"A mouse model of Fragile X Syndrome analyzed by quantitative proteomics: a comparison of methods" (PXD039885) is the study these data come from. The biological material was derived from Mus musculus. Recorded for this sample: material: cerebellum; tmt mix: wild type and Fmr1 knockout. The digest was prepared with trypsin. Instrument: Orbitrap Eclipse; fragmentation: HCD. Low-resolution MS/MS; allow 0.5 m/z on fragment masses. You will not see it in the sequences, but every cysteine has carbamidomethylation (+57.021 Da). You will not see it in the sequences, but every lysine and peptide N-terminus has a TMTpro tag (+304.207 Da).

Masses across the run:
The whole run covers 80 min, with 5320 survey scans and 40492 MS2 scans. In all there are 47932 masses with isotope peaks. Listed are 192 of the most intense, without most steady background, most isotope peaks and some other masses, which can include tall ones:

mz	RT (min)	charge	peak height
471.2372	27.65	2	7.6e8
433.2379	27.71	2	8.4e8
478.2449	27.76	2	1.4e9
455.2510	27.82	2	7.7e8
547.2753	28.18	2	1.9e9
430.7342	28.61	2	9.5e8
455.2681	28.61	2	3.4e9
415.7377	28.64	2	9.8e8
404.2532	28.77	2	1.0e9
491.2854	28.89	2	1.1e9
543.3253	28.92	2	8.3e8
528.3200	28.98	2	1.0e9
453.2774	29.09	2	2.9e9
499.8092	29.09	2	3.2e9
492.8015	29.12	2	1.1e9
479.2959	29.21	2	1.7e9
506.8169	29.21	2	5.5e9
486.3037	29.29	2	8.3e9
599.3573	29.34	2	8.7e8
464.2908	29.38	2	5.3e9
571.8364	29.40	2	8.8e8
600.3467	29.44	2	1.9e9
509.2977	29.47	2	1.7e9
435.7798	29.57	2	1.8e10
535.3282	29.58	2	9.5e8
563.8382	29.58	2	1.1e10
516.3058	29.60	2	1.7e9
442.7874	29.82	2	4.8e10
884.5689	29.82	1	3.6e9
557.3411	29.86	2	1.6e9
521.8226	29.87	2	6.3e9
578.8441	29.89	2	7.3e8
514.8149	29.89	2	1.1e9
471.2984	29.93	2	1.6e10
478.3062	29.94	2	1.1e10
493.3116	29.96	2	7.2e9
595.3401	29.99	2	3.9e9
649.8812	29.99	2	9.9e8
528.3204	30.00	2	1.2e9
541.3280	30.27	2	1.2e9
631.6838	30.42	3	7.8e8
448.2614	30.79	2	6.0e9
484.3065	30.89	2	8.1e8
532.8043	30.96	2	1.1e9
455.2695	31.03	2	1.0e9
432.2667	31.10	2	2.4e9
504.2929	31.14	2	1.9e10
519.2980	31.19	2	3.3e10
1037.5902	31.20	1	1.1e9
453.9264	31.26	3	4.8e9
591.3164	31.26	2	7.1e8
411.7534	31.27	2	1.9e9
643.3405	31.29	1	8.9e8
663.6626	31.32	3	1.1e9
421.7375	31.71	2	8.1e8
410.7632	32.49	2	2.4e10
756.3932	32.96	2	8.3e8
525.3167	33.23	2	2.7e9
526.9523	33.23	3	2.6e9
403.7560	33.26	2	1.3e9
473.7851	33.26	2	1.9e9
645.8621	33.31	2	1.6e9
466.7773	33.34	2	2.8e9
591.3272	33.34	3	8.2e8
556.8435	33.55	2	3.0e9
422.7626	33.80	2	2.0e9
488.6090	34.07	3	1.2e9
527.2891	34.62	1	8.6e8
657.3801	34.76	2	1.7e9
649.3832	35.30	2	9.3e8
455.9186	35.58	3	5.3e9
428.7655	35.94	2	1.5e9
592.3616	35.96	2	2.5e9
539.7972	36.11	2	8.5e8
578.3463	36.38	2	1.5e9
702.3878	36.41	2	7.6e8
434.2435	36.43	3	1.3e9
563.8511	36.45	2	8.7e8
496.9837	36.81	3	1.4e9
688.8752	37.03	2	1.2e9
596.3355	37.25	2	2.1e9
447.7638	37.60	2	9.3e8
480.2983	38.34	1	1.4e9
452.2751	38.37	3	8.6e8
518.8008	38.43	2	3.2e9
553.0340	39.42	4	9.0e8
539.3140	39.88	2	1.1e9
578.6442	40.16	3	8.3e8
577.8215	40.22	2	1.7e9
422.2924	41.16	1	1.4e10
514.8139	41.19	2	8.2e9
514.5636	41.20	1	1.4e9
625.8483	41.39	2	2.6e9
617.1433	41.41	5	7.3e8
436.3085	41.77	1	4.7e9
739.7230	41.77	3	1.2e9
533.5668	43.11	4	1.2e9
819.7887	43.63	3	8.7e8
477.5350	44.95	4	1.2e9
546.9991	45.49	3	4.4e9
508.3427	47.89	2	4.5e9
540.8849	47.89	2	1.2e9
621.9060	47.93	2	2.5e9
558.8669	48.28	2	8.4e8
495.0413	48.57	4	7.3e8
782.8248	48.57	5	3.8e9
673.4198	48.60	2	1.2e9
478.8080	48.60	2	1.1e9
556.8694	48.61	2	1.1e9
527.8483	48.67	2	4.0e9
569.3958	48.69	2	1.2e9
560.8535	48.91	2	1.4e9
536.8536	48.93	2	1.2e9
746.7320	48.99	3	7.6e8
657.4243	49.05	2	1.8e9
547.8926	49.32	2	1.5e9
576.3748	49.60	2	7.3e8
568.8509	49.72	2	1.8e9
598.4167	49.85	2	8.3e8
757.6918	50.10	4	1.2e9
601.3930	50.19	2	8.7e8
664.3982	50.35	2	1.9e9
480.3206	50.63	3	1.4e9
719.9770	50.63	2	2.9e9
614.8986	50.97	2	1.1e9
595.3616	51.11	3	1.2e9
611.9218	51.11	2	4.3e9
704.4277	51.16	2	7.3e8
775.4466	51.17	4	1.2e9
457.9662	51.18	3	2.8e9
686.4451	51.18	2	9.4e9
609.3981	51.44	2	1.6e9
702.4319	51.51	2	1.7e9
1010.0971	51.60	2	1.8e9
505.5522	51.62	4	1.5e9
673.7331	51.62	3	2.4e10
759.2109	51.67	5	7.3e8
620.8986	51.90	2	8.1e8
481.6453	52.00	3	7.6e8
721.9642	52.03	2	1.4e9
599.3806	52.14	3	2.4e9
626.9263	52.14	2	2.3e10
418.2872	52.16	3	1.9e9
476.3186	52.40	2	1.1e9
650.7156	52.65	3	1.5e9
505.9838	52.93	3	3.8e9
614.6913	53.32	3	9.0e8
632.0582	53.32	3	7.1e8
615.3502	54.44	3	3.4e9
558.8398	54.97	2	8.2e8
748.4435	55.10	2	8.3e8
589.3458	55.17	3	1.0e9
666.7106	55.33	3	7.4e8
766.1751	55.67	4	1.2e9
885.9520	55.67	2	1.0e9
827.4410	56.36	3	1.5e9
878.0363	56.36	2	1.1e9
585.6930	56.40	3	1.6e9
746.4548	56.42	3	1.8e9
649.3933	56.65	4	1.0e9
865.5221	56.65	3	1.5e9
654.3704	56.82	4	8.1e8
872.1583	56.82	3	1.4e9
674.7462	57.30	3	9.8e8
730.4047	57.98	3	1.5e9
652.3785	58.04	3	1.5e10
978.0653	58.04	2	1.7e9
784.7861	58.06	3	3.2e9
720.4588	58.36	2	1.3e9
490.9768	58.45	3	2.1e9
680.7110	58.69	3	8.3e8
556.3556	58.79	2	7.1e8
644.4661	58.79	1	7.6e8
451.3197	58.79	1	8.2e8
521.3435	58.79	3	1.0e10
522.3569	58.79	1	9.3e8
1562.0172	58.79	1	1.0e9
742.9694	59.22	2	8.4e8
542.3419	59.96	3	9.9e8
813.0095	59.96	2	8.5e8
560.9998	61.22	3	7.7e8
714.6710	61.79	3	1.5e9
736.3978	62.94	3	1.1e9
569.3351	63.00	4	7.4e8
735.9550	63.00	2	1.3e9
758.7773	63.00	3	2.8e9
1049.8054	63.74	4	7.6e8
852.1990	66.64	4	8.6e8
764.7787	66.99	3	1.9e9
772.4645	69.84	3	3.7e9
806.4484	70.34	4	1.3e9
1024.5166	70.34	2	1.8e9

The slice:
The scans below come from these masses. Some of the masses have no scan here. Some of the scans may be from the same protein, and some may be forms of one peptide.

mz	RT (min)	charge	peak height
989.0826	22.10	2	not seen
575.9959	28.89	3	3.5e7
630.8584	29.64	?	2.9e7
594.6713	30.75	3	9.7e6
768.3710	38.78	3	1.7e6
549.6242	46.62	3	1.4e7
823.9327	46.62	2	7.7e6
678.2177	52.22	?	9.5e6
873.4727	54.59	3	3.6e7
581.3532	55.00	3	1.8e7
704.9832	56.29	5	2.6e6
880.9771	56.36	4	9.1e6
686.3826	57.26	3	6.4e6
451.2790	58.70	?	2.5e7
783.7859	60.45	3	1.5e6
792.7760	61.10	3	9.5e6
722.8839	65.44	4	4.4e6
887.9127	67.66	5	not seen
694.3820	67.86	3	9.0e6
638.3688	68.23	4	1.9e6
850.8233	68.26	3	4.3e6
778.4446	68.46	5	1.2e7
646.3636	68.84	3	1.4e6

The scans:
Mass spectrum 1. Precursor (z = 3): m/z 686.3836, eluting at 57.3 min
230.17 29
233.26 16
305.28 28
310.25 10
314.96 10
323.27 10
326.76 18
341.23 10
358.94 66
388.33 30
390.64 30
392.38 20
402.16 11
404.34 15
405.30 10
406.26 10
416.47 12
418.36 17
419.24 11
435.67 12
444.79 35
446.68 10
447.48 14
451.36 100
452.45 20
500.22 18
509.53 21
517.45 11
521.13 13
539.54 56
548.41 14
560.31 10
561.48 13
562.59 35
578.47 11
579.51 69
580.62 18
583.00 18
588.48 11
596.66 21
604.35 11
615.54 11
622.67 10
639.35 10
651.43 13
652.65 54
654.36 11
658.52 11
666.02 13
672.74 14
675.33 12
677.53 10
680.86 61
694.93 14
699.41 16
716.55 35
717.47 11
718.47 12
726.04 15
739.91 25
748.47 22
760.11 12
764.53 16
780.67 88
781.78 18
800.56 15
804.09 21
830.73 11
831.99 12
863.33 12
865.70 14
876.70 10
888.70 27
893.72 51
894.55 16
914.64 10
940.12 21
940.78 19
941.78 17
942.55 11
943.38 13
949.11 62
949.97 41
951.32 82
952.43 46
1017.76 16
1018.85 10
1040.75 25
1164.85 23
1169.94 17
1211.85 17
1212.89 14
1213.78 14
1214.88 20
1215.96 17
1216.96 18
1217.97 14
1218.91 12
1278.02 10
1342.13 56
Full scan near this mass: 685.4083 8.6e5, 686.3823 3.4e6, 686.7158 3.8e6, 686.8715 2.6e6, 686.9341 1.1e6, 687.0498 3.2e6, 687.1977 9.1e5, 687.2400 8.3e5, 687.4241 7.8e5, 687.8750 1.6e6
Candidates, best first:
- SFLQLFEGDHQK (confidence 0.99)
Matched peaks: {"451.36": "y1", "780.67": "b4", "579.51": "y2", "358.94": "y3(2+)", "680.86": "precursor-H2O(3+)", "1342.13": "b9", "539.54": "b2", "652.65": "b3", "893.72": "b5", "716.55": "y3", "888.70": "y5", "1040.75": "b6", "1164.85": "y7", "509.53": "y6(2+)", "804.09": "b11(2+)", "452.45": "y1 13C", "392.38": "b1", "580.62": "y2 13C", "583.00": "y7(2+)", "781.78": "b4 13C", "1169.94": "b7", "1017.76": "y6", "894.55": "b5 13C", "521.13": "b6(2+)", "760.11": "y10(2+)", "717.47": "y3 13C", "876.70": "b5-NH3", "1018.85": "y6 13C", "1278.02": "y8"}

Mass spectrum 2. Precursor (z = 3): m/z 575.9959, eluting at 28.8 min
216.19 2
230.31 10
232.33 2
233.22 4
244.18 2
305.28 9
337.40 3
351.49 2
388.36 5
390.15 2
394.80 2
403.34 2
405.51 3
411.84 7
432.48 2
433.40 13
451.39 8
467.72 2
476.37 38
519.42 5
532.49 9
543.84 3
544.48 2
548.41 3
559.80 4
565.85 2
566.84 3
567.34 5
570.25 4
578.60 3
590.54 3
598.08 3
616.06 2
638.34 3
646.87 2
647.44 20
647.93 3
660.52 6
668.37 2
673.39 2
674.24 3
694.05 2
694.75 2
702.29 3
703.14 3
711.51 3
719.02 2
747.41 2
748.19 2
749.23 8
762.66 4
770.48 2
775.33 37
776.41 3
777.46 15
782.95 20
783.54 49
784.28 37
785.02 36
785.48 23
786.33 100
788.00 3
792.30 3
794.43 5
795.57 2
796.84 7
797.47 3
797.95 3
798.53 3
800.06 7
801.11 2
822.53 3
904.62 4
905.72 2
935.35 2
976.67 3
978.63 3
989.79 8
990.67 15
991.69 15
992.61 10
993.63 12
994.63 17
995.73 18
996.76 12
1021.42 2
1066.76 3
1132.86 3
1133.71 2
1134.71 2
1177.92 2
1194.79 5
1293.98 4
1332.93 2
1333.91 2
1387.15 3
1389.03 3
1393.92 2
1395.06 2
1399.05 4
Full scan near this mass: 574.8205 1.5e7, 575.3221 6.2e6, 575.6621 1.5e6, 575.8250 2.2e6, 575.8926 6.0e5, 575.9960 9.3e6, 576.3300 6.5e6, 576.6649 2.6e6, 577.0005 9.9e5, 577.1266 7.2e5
Candidates, best first:
- QVQDESQRK (confidence 0.99)
Matched peaks: {"476.37": "y5(2+)", "647.44": "y8(2+)", "991.69": "b6", "433.40": "b1", "992.61": "b6 13C", "532.49": "b2", "451.39": "y1", "411.84": "y4(2+)", "660.52": "b3", "388.36": "b4(2+)", "1194.79": "y7", "904.62": "b5", "590.54": "y2-NH3", "598.08": "y7(2+)", "1066.76": "y6", "822.53": "y4", "905.72": "b5 13C"}

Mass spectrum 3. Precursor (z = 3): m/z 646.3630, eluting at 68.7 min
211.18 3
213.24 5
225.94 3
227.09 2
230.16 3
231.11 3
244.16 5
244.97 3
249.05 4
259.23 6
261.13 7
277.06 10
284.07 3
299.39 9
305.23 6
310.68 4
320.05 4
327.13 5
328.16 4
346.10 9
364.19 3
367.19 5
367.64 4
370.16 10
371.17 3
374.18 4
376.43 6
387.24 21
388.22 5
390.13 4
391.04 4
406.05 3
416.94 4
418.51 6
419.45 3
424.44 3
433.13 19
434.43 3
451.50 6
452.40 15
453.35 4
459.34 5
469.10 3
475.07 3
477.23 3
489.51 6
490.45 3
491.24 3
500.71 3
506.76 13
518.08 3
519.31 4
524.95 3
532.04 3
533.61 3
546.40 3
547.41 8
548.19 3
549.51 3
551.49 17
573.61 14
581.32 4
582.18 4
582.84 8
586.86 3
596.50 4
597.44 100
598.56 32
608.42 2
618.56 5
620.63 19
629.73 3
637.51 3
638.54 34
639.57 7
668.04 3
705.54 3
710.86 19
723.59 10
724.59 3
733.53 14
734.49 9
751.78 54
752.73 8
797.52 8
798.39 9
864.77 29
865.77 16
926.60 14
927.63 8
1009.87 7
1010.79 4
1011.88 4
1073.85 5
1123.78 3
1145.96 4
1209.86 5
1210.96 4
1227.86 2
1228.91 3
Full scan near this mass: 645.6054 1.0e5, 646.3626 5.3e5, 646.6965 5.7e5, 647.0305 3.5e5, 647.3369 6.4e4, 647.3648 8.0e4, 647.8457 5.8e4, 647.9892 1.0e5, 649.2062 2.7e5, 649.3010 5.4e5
Candidates, best first:
- FVSILM[+15.9949]ESIPLPDR (confidence 0.99)
Matched peaks: {"597.44": "y5", "751.78": "b4", "638.54": "b3", "598.56": "y5 13C", "864.77": "b5", "387.24": "y3", "433.13": "b5(2+)", "551.49": "b2", "865.77": "b5 13C", "452.40": "b1", "926.60": "y8", "733.53": "b4-H2O", "723.59": "a4", "299.39": "y5(2+)", "752.73": "b4 13C", "797.52": "y7", "927.63": "y8 13C", "639.57": "b3 13C", "388.22": "y3 13C", "453.35": "b1 13C", "424.44": "a1", "1227.86": "b8"}

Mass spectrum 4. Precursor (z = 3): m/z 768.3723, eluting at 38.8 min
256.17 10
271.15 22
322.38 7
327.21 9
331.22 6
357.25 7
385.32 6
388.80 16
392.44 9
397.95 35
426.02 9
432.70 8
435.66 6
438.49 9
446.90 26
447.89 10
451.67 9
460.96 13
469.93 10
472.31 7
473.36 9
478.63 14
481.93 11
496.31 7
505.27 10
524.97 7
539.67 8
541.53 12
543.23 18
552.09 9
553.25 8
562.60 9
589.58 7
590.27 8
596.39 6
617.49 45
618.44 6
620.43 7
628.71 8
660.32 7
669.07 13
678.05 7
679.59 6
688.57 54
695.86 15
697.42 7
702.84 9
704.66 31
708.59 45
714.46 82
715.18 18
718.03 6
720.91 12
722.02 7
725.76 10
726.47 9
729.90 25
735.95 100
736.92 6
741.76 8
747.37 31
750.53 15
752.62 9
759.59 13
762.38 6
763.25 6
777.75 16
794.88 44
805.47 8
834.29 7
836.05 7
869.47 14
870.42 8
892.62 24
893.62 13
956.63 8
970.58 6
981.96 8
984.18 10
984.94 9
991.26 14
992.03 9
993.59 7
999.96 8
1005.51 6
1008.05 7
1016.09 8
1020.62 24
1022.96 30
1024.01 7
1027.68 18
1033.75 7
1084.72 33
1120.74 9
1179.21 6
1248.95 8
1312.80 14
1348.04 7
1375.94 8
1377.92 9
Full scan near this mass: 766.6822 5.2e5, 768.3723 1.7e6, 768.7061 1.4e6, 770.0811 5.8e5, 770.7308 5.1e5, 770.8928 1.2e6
Candidates, best first:
- SM[+15.9949]GTGDSAGVEVPSS[+79.9663]PLRR (confidence 0.85)
- SM[+15.9949]GTGDSAGVEVPS[+79.9663]SPLRR (confidence 0.10)
Localization is not certain.
Matched peaks, taking the likeliest candidate: {"735.95": "precursor-H3PO4(3+)", "708.59": "y5", "397.95": "y7-H3PO4(2+)", "1084.72": "b9", "892.62": "y7", "543.23": "b9(2+)", "1027.68": "b8", "869.47": "b6", "1312.80": "b11", "669.07": "y13-H3PO4(2+)", "541.53": "y4", "726.47": "y14-H3PO4(2+) or a5", "552.09": "y9-H2O(2+)", "1120.74": "y9", "392.44": "b1", "1016.09": "b18-H3PO4(2+)", "590.27": "y11-H3PO4(2+)", "870.42": "b6 13C", "1348.04": "y12", "834.29": "y17-H3PO4(2+)", "718.03": "y13(2+)", "596.39": "b3", "679.59": "b4-H2O"}

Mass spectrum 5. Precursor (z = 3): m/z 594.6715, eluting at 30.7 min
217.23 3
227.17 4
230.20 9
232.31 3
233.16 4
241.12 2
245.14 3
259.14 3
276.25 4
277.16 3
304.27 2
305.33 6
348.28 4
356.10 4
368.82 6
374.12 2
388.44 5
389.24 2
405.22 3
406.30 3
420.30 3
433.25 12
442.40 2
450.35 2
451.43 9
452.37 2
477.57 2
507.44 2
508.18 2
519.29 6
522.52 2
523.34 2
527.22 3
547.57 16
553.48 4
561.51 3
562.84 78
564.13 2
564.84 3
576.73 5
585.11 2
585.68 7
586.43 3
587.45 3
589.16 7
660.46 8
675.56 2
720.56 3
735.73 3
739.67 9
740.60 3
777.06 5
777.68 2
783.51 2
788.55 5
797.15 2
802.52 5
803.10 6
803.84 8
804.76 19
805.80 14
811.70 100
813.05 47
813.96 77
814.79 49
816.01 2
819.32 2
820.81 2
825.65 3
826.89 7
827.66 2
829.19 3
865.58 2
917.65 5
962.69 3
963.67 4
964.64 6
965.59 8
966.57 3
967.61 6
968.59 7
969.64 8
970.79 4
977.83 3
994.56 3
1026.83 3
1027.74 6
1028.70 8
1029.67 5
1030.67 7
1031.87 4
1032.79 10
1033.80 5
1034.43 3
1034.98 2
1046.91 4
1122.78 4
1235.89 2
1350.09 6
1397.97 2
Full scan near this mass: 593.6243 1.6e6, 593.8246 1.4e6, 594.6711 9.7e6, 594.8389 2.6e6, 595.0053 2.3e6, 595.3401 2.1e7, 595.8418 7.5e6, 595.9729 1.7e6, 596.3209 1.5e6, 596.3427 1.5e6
Candidates, best first:
- QNLQEEKER (confidence 0.90)
Matched peaks: {"804.76": "b8(2+)", "547.57": "b2", "433.25": "b1 or y4(2+)", "739.67": "b7(2+)", "660.46": "b3", "917.65": "b5", "788.55": "b4", "1122.78": "y6", "994.56": "y5", "675.56": "y8(2+)", "304.27": "y2", "865.58": "y4"}

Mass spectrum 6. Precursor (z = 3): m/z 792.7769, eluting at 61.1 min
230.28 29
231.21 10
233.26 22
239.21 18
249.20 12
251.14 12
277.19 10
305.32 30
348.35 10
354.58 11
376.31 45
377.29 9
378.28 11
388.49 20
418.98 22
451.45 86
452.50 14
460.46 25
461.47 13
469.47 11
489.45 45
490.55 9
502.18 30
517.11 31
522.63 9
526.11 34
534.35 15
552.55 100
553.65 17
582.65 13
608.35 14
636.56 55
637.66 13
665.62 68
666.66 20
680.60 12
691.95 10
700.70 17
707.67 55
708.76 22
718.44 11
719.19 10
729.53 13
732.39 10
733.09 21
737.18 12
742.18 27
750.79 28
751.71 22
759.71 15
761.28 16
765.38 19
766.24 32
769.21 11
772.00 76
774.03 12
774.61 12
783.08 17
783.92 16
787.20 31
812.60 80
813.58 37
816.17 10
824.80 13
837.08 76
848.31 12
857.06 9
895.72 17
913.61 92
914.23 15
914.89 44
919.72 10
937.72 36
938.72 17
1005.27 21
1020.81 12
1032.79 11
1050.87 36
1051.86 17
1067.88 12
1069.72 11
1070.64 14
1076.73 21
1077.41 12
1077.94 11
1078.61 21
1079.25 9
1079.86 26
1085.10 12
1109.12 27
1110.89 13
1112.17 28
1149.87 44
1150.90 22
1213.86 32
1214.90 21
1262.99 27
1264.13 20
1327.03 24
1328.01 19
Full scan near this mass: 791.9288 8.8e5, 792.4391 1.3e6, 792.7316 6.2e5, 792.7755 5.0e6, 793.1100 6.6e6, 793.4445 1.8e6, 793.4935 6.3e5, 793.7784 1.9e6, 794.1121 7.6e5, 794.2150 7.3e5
Candidates, best first:
- ALFAETM[+15.9949]ELHTFLTK (confidence 0.99)
Matched peaks: {"552.55": "y2", "913.61": "y5", "451.45": "y1", "812.60": "y4", "665.62": "y3", "707.67": "b4", "636.56": "b3", "376.31": "b1", "489.45": "b2", "813.58": "y4 13C", "1050.87": "y6", "937.72": "b6", "526.11": "y6(2+)", "1213.86": "b8", "787.20": "precursor-H2O(3+)", "708.76": "b4 13C", "1214.90": "b8 13C", "666.66": "y3 13C", "895.72": "y5-H2O", "1051.86": "y6 13C", "938.72": "b6 13C", "553.65": "y2 13C", "783.08": "b11(2+)", "452.50": "y1 13C", "637.66": "b3 13C", "582.65": "y7(2+)", "1032.79": "y6-H2O", "348.35": "a1", "919.72": "b6-H2O", "377.29": "b1 13C", "490.55": "b2 13C"}

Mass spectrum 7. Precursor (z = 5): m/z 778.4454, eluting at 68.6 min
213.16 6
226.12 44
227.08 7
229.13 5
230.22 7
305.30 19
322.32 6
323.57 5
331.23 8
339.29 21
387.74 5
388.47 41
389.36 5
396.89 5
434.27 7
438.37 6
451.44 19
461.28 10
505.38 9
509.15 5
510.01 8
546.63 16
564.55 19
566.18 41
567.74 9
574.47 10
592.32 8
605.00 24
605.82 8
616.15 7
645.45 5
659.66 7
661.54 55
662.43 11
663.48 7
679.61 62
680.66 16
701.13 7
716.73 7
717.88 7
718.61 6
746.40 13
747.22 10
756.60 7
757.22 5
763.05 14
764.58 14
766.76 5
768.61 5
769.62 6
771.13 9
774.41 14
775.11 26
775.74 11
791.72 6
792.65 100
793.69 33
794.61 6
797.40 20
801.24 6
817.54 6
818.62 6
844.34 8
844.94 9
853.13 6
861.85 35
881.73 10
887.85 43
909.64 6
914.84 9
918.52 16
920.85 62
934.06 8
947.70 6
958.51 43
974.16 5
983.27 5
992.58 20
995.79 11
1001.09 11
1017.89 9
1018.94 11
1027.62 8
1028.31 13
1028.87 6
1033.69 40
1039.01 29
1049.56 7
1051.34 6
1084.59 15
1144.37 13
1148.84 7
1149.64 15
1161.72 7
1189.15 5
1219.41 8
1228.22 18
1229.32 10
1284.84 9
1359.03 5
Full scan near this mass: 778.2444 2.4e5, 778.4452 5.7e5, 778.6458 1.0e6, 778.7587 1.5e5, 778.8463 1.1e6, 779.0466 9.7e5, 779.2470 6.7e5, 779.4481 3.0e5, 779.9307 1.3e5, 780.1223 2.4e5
Candidates, best first:
- EASSLPQLVEMIADHQIETGLLKPDLK (confidence 0.99)
Matched peaks: {"792.65": "b5", "679.61": "y3", "566.18": "b8(2+)", "861.85": "y10(2+)", "793.69": "b5 13C", "775.11": "precursor-H2O(5+)", "605.00": "y5(2+)", "797.40": "y9(2+)", "564.55": "y2", "451.44": "y1", "918.52": "y11(2+)", "680.66": "y3 13C", "546.63": "y2-H2O", "763.05": "y15(3+)", "764.58": "a5", "574.47": "b3-H2O", "505.38": "b2", "1027.62": "b16(2+)", "844.34": "y17(3+)", "1148.84": "b18(2+)", "1359.03": "b10"}

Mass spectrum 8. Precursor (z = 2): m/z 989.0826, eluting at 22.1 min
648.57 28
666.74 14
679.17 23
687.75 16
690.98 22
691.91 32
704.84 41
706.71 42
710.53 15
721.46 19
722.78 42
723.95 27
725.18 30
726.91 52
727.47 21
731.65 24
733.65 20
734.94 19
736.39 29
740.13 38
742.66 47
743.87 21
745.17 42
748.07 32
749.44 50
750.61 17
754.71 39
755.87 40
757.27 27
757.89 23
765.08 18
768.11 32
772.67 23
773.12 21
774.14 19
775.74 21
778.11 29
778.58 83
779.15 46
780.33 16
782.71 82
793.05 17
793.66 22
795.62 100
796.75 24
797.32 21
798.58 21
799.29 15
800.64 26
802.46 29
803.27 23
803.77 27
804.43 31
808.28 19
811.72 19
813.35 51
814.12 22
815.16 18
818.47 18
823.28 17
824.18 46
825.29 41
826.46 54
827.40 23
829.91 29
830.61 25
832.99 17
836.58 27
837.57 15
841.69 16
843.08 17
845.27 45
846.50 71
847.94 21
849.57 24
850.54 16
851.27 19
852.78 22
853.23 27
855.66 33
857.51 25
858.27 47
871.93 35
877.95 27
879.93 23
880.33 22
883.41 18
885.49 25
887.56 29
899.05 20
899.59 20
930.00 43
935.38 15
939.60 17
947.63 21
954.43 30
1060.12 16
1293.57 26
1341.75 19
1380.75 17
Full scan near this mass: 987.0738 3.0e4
Candidates, best first: unidentified

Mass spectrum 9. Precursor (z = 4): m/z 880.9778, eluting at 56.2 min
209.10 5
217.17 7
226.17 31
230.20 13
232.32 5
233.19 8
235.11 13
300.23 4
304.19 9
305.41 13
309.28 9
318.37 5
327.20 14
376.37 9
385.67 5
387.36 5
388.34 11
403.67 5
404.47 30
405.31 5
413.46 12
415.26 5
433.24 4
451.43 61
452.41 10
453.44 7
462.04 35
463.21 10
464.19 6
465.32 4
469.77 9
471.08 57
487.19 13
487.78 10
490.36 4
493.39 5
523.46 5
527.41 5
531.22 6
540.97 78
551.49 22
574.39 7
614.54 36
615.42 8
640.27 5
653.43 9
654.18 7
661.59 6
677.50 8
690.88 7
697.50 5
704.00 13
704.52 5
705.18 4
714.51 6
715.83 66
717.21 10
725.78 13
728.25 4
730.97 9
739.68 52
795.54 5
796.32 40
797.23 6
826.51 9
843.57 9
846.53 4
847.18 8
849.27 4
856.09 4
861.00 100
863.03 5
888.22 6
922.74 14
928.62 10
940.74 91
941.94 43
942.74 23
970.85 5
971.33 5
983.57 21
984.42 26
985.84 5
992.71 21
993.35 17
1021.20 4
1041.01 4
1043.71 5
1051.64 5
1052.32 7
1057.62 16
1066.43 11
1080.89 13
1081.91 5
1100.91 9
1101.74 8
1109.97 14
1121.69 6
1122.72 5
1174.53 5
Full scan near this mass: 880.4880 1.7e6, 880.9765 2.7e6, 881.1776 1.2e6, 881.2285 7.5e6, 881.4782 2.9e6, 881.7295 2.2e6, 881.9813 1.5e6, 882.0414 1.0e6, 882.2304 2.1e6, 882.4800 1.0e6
Candidates, best first:
- VFPKPQTALEYTFSM[+15.9949]SEPQTYK (confidence 0.99)
Matched peaks: {"861.00": "b10(2+)", "940.74": "y5", "540.97": "b4(2+)", "451.43": "y1", "471.08": "y5(2+)", "739.68": "b8(2+)", "796.32": "b9(2+)", "614.54": "y2", "404.47": "b1", "551.49": "b2", "992.71": "b12(2+)", "922.74": "y5-H2O", "1109.97": "b14(2+)", "1080.89": "b4", "704.00": "b7(2+)", "1066.43": "b13(2+)", "452.41": "y1 13C", "1100.91": "b14-H2O(2+)", "376.37": "a1", "843.57": "y4", "615.42": "y2 13C", "405.31": "b1 13C", "1081.91": "b4 13C", "523.46": "a2"}

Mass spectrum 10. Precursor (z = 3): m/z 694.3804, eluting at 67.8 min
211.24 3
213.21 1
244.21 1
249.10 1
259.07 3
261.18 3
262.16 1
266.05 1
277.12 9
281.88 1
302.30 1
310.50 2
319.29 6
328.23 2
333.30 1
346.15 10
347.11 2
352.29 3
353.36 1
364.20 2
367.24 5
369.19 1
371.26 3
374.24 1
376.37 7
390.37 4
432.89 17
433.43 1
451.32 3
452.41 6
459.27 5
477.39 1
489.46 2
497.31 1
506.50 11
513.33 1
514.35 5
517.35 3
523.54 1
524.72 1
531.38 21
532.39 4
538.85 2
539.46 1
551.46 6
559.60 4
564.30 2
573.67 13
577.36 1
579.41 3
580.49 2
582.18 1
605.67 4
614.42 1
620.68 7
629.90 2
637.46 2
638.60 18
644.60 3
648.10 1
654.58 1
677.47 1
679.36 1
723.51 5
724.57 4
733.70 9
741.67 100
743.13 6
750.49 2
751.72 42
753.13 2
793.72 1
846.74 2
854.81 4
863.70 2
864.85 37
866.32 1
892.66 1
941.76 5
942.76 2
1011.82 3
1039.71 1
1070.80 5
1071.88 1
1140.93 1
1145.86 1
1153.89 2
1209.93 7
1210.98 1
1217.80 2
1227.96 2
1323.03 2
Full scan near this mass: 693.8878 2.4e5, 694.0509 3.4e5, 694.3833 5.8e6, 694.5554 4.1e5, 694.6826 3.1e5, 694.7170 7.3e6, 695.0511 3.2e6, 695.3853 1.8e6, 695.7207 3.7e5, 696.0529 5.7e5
Relative to scan 3, the neutral mass is about 144.05 Da heavier. Recurring here: that scan's b1, b2, b3, b4, b5, b5(2+) and b8. Shifted by that mass: scan 3's y3 to 531.38 (y5 here), y5 to 741.67 (y7 here), y7 to 941.76 (y9 here), y8 to 1070.80 (y10 here).
Candidates, best first:
- FVSILM[+15.9949]ESIPLPDRGS (confidence 0.99)
Matched peaks: {"741.67": "y7", "751.72": "b4", "864.85": "b5", "531.38": "y5", "638.60": "b3", "432.89": "b5(2+)", "506.50": "b6(2+)", "733.70": "b4-H2O", "620.68": "b3-H2O", "1209.93": "b8-H2O", "551.46": "b2", "319.29": "y3", "452.41": "b1", "941.76": "y9", "1070.80": "y10", "854.81": "y8", "605.67": "b8-H2O(2+)", "532.39": "y5 13C", "1011.82": "b6", "644.60": "y6", "1227.96": "b8", "942.76": "y9 13C", "1210.98": "b8-H2O 13C", "1071.88": "y10 13C"}

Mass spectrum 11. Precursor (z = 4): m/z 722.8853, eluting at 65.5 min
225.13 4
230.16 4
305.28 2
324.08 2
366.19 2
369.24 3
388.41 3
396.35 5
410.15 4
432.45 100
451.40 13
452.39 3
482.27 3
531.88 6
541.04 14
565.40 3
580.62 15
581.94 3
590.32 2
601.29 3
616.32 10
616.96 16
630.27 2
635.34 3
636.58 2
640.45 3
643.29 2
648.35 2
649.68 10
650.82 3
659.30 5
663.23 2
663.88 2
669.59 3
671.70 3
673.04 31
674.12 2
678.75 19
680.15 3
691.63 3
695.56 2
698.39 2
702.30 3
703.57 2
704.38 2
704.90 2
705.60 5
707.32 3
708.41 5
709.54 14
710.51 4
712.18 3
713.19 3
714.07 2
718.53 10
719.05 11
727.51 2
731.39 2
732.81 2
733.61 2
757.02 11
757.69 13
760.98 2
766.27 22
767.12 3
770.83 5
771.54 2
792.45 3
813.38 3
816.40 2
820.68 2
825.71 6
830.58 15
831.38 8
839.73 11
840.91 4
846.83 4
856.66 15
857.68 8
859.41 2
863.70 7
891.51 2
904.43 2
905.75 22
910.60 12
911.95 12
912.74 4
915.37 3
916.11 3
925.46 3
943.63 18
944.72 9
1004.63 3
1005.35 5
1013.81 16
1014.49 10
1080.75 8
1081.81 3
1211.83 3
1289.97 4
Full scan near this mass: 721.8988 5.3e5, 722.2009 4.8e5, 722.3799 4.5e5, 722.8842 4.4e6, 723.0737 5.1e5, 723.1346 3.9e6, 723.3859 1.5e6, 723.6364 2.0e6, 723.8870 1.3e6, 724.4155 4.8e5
Candidates, best first:
- SRVTDPVGDIVSFMHSFEEK (confidence 0.99)
Matched peaks: {"432.45": "b5(2+)", "673.04": "b10(2+)", "766.27": "b12(2+)", "678.75": "b16(3+)", "943.63": "y5", "1013.81": "y15(2+)", "856.66": "y4", "580.62": "y2", "830.58": "b13-H2O(2+)", "709.54": "y3", "541.04": "y6(2+)", "451.40": "y1", "839.73": "b13(2+)", "757.02": "b12-H2O(2+)", "616.32": "b9(2+)", "718.53": "precursor-H2O(4+)", "649.68": "b15(3+)", "944.72": "y5 13C", "1080.75": "y6", "857.68": "y4 13C", "863.70": "b5", "710.51": "y3 13C", "1081.81": "y6 13C", "452.39": "y1 13C"}

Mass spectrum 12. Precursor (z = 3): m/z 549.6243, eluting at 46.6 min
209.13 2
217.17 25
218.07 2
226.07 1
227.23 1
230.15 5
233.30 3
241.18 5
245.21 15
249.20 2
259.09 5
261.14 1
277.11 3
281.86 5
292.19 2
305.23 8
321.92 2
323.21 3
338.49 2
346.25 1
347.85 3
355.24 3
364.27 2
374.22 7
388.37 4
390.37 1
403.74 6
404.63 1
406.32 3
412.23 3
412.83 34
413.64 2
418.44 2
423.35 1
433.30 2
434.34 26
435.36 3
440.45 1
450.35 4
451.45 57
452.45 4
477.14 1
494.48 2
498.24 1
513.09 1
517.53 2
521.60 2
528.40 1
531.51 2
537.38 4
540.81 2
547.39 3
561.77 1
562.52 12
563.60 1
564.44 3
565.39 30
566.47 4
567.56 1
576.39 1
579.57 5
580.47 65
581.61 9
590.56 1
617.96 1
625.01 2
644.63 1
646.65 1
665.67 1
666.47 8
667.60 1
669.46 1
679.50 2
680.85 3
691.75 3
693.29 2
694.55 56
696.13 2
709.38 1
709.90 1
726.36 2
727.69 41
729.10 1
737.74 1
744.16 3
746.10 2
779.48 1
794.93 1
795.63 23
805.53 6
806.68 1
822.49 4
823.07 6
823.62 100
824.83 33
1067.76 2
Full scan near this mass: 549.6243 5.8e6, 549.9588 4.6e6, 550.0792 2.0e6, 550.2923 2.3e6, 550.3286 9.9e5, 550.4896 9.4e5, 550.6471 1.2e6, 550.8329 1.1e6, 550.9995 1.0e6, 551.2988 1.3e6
Candidates, best first:
- EMEEPFEK (confidence 0.99)
Matched peaks: {"823.62": "b4", "580.47": "y2", "451.45": "y1", "694.55": "b3", "727.69": "y3", "565.39": "b2", "434.34": "b1", "562.52": "y2-H2O", "581.61": "y2 13C", "666.47": "a3", "805.53": "b4-H2O", "452.45": "y1 13C", "537.38": "a2", "566.47": "b2 13C", "547.39": "b2-H2O", "406.32": "a1", "435.36": "b1 13C", "563.60": "y2-H2O 13C", "806.68": "b4-H2O 13C"}

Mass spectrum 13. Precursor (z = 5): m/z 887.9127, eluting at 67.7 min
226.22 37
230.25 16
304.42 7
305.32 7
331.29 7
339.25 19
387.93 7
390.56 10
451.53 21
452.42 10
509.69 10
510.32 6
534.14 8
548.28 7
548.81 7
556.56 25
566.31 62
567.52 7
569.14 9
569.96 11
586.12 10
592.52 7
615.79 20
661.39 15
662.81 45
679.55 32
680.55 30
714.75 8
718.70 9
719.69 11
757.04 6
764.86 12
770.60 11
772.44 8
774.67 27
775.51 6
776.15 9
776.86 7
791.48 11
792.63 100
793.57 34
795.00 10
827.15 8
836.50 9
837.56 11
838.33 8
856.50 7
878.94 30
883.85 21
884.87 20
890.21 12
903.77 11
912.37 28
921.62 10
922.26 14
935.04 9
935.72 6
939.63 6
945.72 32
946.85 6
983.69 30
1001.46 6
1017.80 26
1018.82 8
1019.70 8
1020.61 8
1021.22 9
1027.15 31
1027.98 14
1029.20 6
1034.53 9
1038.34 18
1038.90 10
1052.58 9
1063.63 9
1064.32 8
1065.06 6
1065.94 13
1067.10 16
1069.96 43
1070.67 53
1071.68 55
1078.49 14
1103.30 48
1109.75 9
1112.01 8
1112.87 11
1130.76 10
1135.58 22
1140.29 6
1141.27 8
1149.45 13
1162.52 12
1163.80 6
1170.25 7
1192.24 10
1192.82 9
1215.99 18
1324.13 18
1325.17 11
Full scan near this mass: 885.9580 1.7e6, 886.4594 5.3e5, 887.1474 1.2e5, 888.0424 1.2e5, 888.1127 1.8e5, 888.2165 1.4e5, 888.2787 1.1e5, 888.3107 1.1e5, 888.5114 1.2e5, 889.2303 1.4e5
Against scan 7, the neutral mass is about 547.34 Da heavier. The peaks in common include that scan's b5 and y1. Moved by the same mass, divided by the ion's charge: that scan's y2 to 1112.01 (y4 here), y5(2+) to 878.94 (y7(2+) here), y10(2+) to 1135.58 (y12(2+) here), y15(3+) to 945.72 (y17(3+) here).
Candidates, best first:
- EASSLPQLVEMIADHQIETGLLKPDLKDK (confidence 0.99)
Matched peaks: {"792.63": "b5", "566.31": "y2", "662.81": "y6(2+)", "1069.96": "y20(3+)", "226.22": "y1(2+)", "793.57": "b5 13C", "945.72": "y17(3+)", "679.55": "b4", "878.94": "y7(2+)", "774.67": "b5-H2O", "1017.80": "b7", "556.56": "y4(2+)", "1135.58": "y12(2+)", "451.53": "y1", "1324.13": "y6", "1325.17": "y6 13C", "1112.87": "b8-H2O", "1130.76": "b8", "1018.82": "b7 13C", "1112.01": "y4", "592.52": "b3", "775.51": "b5-H2O 13C"}

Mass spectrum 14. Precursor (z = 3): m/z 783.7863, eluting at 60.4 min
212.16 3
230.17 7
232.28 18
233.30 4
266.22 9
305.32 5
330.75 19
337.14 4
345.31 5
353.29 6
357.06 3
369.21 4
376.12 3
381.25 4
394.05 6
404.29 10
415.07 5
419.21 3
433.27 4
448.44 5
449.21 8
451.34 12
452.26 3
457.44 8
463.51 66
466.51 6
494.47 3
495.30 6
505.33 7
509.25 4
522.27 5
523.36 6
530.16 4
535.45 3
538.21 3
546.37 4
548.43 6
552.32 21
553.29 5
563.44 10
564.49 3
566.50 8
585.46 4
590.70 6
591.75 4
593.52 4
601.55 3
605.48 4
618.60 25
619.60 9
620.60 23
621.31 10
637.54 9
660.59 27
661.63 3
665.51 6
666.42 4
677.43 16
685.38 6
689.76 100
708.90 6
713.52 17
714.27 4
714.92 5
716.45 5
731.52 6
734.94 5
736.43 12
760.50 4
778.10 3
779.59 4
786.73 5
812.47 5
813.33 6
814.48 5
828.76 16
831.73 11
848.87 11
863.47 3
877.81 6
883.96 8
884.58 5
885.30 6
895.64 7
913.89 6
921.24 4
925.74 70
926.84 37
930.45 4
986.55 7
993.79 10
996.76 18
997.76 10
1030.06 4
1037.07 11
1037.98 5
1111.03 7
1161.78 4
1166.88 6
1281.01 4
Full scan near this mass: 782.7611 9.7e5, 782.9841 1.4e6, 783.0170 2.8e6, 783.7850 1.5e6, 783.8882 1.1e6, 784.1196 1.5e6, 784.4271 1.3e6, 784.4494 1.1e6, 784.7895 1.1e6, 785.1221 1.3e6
Candidates, best first:
- VTLAPPWNGLAPPAPPPPPR (confidence 0.99)
Matched peaks: {"689.76": "b4", "925.74": "y9", "463.51": "y9(2+)", "926.84": "y9 13C", "660.59": "y6", "618.60": "b3", "996.76": "y10", "677.43": "b10(2+)", "828.76": "y8", "621.31": "b9(2+)", "404.29": "b1", "563.44": "y5", "997.76": "y10 13C", "619.60": "b3 13C", "883.96": "b6", "466.51": "y4", "731.52": "y7", "786.73": "b5", "1281.01": "y13", "661.63": "y6 13C", "564.49": "y5 13C"}

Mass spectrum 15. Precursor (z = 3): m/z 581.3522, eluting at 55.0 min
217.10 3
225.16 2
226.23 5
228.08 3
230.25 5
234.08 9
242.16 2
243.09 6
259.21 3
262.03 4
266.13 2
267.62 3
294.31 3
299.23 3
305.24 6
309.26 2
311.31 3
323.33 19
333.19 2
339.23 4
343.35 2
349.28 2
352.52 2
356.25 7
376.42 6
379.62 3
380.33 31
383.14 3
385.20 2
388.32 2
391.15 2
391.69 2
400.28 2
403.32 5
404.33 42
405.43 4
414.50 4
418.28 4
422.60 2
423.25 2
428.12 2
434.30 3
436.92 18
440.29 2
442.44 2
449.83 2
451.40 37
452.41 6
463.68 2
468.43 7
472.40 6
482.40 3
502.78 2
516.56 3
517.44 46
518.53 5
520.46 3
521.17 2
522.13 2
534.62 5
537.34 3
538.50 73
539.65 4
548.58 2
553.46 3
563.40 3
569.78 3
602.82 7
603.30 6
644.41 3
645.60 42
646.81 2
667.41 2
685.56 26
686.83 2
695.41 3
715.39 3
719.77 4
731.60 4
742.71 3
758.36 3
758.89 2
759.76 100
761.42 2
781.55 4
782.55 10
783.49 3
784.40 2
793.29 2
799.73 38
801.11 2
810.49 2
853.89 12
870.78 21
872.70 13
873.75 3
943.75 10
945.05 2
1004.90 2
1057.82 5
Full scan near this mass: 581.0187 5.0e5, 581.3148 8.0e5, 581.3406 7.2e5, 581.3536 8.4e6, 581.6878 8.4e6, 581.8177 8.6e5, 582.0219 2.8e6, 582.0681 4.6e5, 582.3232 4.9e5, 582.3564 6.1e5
Candidates, best first:
- VIQNLANFSK (confidence 0.99)
Matched peaks: {"759.76": "b4", "538.50": "y2", "517.44": "b2", "404.33": "b1", "645.60": "b3", "799.73": "y4", "451.40": "y1", "380.33": "b4(2+)", "685.56": "y3", "870.78": "y5", "323.33": "b3(2+)", "436.92": "b5(2+)", "872.70": "b5", "943.75": "b6", "782.55": "y4-NH3", "452.41": "y1 13C", "376.42": "a1", "1057.82": "b7", "518.53": "b2 13C", "539.65": "y2 13C", "405.43": "b1 13C", "783.49": "y4-NH3 13C", "873.75": "b5 13C"}

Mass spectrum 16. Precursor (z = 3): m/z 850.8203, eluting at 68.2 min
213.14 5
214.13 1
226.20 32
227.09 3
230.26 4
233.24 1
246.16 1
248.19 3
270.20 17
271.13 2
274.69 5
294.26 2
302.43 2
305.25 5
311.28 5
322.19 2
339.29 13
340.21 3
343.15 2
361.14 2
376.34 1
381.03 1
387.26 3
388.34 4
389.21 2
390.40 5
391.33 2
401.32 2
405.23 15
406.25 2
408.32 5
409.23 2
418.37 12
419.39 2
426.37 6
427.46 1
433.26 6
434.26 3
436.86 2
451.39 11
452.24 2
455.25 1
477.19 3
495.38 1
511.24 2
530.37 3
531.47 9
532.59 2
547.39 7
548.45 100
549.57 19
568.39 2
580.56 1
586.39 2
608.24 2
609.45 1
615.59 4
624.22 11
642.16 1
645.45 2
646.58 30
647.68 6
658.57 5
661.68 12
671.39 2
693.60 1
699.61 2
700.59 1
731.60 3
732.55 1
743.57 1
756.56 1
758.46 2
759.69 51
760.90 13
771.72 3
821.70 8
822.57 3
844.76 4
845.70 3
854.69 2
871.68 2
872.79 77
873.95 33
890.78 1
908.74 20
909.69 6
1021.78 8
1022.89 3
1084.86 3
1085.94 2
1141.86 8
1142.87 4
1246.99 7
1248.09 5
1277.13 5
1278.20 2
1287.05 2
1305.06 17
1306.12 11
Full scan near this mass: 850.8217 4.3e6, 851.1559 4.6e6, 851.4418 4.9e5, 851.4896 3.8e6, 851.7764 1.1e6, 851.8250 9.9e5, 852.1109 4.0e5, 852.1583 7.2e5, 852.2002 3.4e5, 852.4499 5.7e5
Candidates, best first:
- IIDLIPDGYPQISCLPK (confidence 0.99)
Matched peaks: {"548.45": "y2", "872.79": "b5", "759.69": "b4", "873.95": "b5 13C", "226.20": "y1(2+)", "646.58": "b3", "908.74": "y5", "549.57": "y2 13C", "1305.06": "b9", "661.68": "y3", "418.37": "b1", "1306.12": "b9 13C", "624.22": "y8(2+)", "451.39": "y1", "531.47": "b2", "821.70": "y4", "1141.86": "b8", "1021.78": "y6", "1246.99": "y8", "909.69": "y5 13C", "647.68": "b3 13C", "1248.09": "y8 13C", "390.40": "a1", "1142.87": "b8 13C", "1084.86": "b7", "1022.89": "y6 13C", "822.57": "y4 13C", "419.39": "b1 13C", "1085.94": "b7 13C", "452.24": "y1 13C", "532.59": "b2 13C"}

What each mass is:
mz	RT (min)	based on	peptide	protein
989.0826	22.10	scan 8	unknown	-
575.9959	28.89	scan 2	QVQDESQRK	Plec
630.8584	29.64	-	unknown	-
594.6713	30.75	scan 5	QNLQEEKER	Faf2
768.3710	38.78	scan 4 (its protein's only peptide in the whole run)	SM[+15.9949]GTGDSAGVEVPSS[+79.9663]PLRR (site uncertain)	Zc3hc1 (rests on one peptide)
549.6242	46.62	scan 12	EMEEPFEK	Adsl
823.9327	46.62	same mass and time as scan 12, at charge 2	EMEEPFEK	Adsl
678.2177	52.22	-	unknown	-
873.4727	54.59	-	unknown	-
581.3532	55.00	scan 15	VIQNLANFSK	Syngap1
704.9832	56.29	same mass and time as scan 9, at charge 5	VFPKPQTALEYTFSM[+15.9949]SEPQTYK	Atp1b3
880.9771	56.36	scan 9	VFPKPQTALEYTFSM[+15.9949]SEPQTYK	Atp1b3
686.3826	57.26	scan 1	SFLQLFEGDHQK	Adsl
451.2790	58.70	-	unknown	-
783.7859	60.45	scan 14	VTLAPPWNGLAPPAPPPPPR	Syngap1
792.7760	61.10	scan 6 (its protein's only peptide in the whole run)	ALFAETM[+15.9949]ELHTFLTK	Spire1 (rests on one peptide)
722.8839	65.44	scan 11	SRVTDPVGDIVSFMHSFEEK	Faf2
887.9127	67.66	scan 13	EASSLPQLVEMIADHQIETGLLKPDLKDK	Slc4a4
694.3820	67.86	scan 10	FVSILM[+15.9949]ESIPLPDRGS	Pnp
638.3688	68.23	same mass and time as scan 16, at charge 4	IIDLIPDGYPQISCLPK	Atp1b3
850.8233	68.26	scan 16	IIDLIPDGYPQISCLPK	Atp1b3
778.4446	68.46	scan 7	EASSLPQLVEMIADHQIETGLLKPDLK	Slc4a4
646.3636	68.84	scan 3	FVSILM[+15.9949]ESIPLPDR	Pnp

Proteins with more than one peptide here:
- Scans 1 and 12: 2 peptides of Adenylosuccinate lyase (Adsl, P54822). These scans cover residues 207-218 and 277-284 of its 484 residues.
- Scans 3 and 10: 2 peptides of Purine nucleoside phosphorylase (Pnp, P23492). These scans cover residues 274-289 of its 289 residues.
- Scans 5 and 11: 2 peptides of FAS-associated factor 2 (Faf2, Q3TDN2). These scans cover residues 127-146 and 337-345 of its 445 residues.
- Scans 7 and 13: 2 peptides of Electrogenic sodium bicarbonate cotransporter 1 (Slc4a4, O88343). These scans cover residues 175-203 of its 1079 residues.
- Scans 9 and 16: 2 peptides of Sodium/potassium-transporting ATPase subunit beta-3 (Atp1b3, P97370). These scans cover residues 83-104 and 178-194 of its 278 residues.
- Scans 14 and 15: 2 peptides of Ras/Rap GTPase-activating protein SynGAP (Syngap1, F6SEU4). These scans cover residues 629-638 and 1306-1325 of its 1340 residues.